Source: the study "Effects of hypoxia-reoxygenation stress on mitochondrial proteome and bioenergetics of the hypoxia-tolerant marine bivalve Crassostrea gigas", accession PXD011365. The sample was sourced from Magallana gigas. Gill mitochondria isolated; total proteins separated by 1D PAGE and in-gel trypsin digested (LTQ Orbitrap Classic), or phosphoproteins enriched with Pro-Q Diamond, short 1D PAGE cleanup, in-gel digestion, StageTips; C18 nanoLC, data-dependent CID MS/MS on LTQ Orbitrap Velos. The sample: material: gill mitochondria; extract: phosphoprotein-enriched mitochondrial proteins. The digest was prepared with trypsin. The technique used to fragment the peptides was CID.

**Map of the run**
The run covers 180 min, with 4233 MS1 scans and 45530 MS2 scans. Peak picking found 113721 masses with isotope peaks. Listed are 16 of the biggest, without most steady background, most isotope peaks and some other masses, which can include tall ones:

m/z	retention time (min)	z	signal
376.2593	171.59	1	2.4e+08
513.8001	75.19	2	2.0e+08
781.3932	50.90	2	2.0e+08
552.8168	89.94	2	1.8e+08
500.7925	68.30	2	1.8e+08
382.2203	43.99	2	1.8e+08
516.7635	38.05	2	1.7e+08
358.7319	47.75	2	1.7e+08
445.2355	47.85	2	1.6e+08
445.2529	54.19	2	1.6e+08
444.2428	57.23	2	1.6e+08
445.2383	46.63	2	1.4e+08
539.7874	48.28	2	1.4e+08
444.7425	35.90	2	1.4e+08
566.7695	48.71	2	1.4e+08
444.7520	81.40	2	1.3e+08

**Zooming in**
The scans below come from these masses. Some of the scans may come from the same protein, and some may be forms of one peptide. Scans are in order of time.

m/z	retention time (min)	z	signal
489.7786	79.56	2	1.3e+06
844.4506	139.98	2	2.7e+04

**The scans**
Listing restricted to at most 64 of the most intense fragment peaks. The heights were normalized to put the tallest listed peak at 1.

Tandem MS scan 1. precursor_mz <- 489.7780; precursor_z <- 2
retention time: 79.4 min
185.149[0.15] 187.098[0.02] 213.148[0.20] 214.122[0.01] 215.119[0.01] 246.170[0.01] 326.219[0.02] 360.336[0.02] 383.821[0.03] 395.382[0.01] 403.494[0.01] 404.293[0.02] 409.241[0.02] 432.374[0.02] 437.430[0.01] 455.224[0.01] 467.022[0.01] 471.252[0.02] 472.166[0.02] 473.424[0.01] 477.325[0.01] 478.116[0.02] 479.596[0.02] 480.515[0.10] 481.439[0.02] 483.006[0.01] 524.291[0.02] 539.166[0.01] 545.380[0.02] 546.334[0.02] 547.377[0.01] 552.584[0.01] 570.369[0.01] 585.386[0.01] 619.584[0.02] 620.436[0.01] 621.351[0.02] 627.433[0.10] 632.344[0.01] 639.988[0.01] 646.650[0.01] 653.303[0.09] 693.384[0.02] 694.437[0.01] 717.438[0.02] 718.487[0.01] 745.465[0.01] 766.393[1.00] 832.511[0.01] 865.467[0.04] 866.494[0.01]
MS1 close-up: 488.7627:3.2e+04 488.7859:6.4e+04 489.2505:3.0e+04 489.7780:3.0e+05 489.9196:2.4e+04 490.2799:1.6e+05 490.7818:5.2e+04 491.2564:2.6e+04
Ions assigned: 409.241 y3; 524.291 y4; 653.303 y5; 766.393 y6; 865.467 y7
Interpretation: IVIEDYVK
Estimated probability: 99%
Protein: prostaglandin-endoperoxide synthase (A0A8W8KXE9, Magallana gigas)

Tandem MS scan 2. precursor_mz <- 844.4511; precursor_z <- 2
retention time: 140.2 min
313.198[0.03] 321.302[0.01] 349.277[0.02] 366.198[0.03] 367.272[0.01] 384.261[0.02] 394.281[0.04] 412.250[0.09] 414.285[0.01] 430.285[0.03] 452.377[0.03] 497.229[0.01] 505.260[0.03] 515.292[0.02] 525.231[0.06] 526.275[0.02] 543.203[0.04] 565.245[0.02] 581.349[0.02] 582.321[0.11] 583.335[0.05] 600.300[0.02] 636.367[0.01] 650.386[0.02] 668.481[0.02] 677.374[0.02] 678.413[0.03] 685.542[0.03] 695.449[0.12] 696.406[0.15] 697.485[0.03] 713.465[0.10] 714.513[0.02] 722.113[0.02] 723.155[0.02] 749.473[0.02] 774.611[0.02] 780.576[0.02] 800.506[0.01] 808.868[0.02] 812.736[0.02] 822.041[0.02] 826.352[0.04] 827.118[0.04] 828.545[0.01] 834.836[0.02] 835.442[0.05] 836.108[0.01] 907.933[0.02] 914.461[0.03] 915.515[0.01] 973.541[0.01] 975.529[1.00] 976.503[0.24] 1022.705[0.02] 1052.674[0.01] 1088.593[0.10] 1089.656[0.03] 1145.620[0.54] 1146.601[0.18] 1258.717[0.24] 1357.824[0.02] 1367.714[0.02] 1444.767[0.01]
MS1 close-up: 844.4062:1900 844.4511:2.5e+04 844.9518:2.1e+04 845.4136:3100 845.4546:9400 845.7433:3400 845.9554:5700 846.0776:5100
Ions assigned: 975.529 y9; 1088.593 y10; 1145.620 y11; 1258.717 y12; 1357.824 y13; 1444.767 y14; 600.300 b6; 1367.714 b13; 835.442 prec-H2O++
Interpretation: ENSVIGLPELMALSSK
Estimated probability: 90%
Protein: Novel STAND NTPase 3 domain-containing protein (A0A8W8N0F9, Magallana gigas)

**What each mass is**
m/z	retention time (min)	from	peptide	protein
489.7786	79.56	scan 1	IVIEDYVK	prostaglandin-endoperoxide synthase (A0A8W8KXE9)
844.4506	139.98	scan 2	ENSVIGLPELMALSSK	Novel STAND NTPase 3 domain-containing protein (A0A8W8N0F9)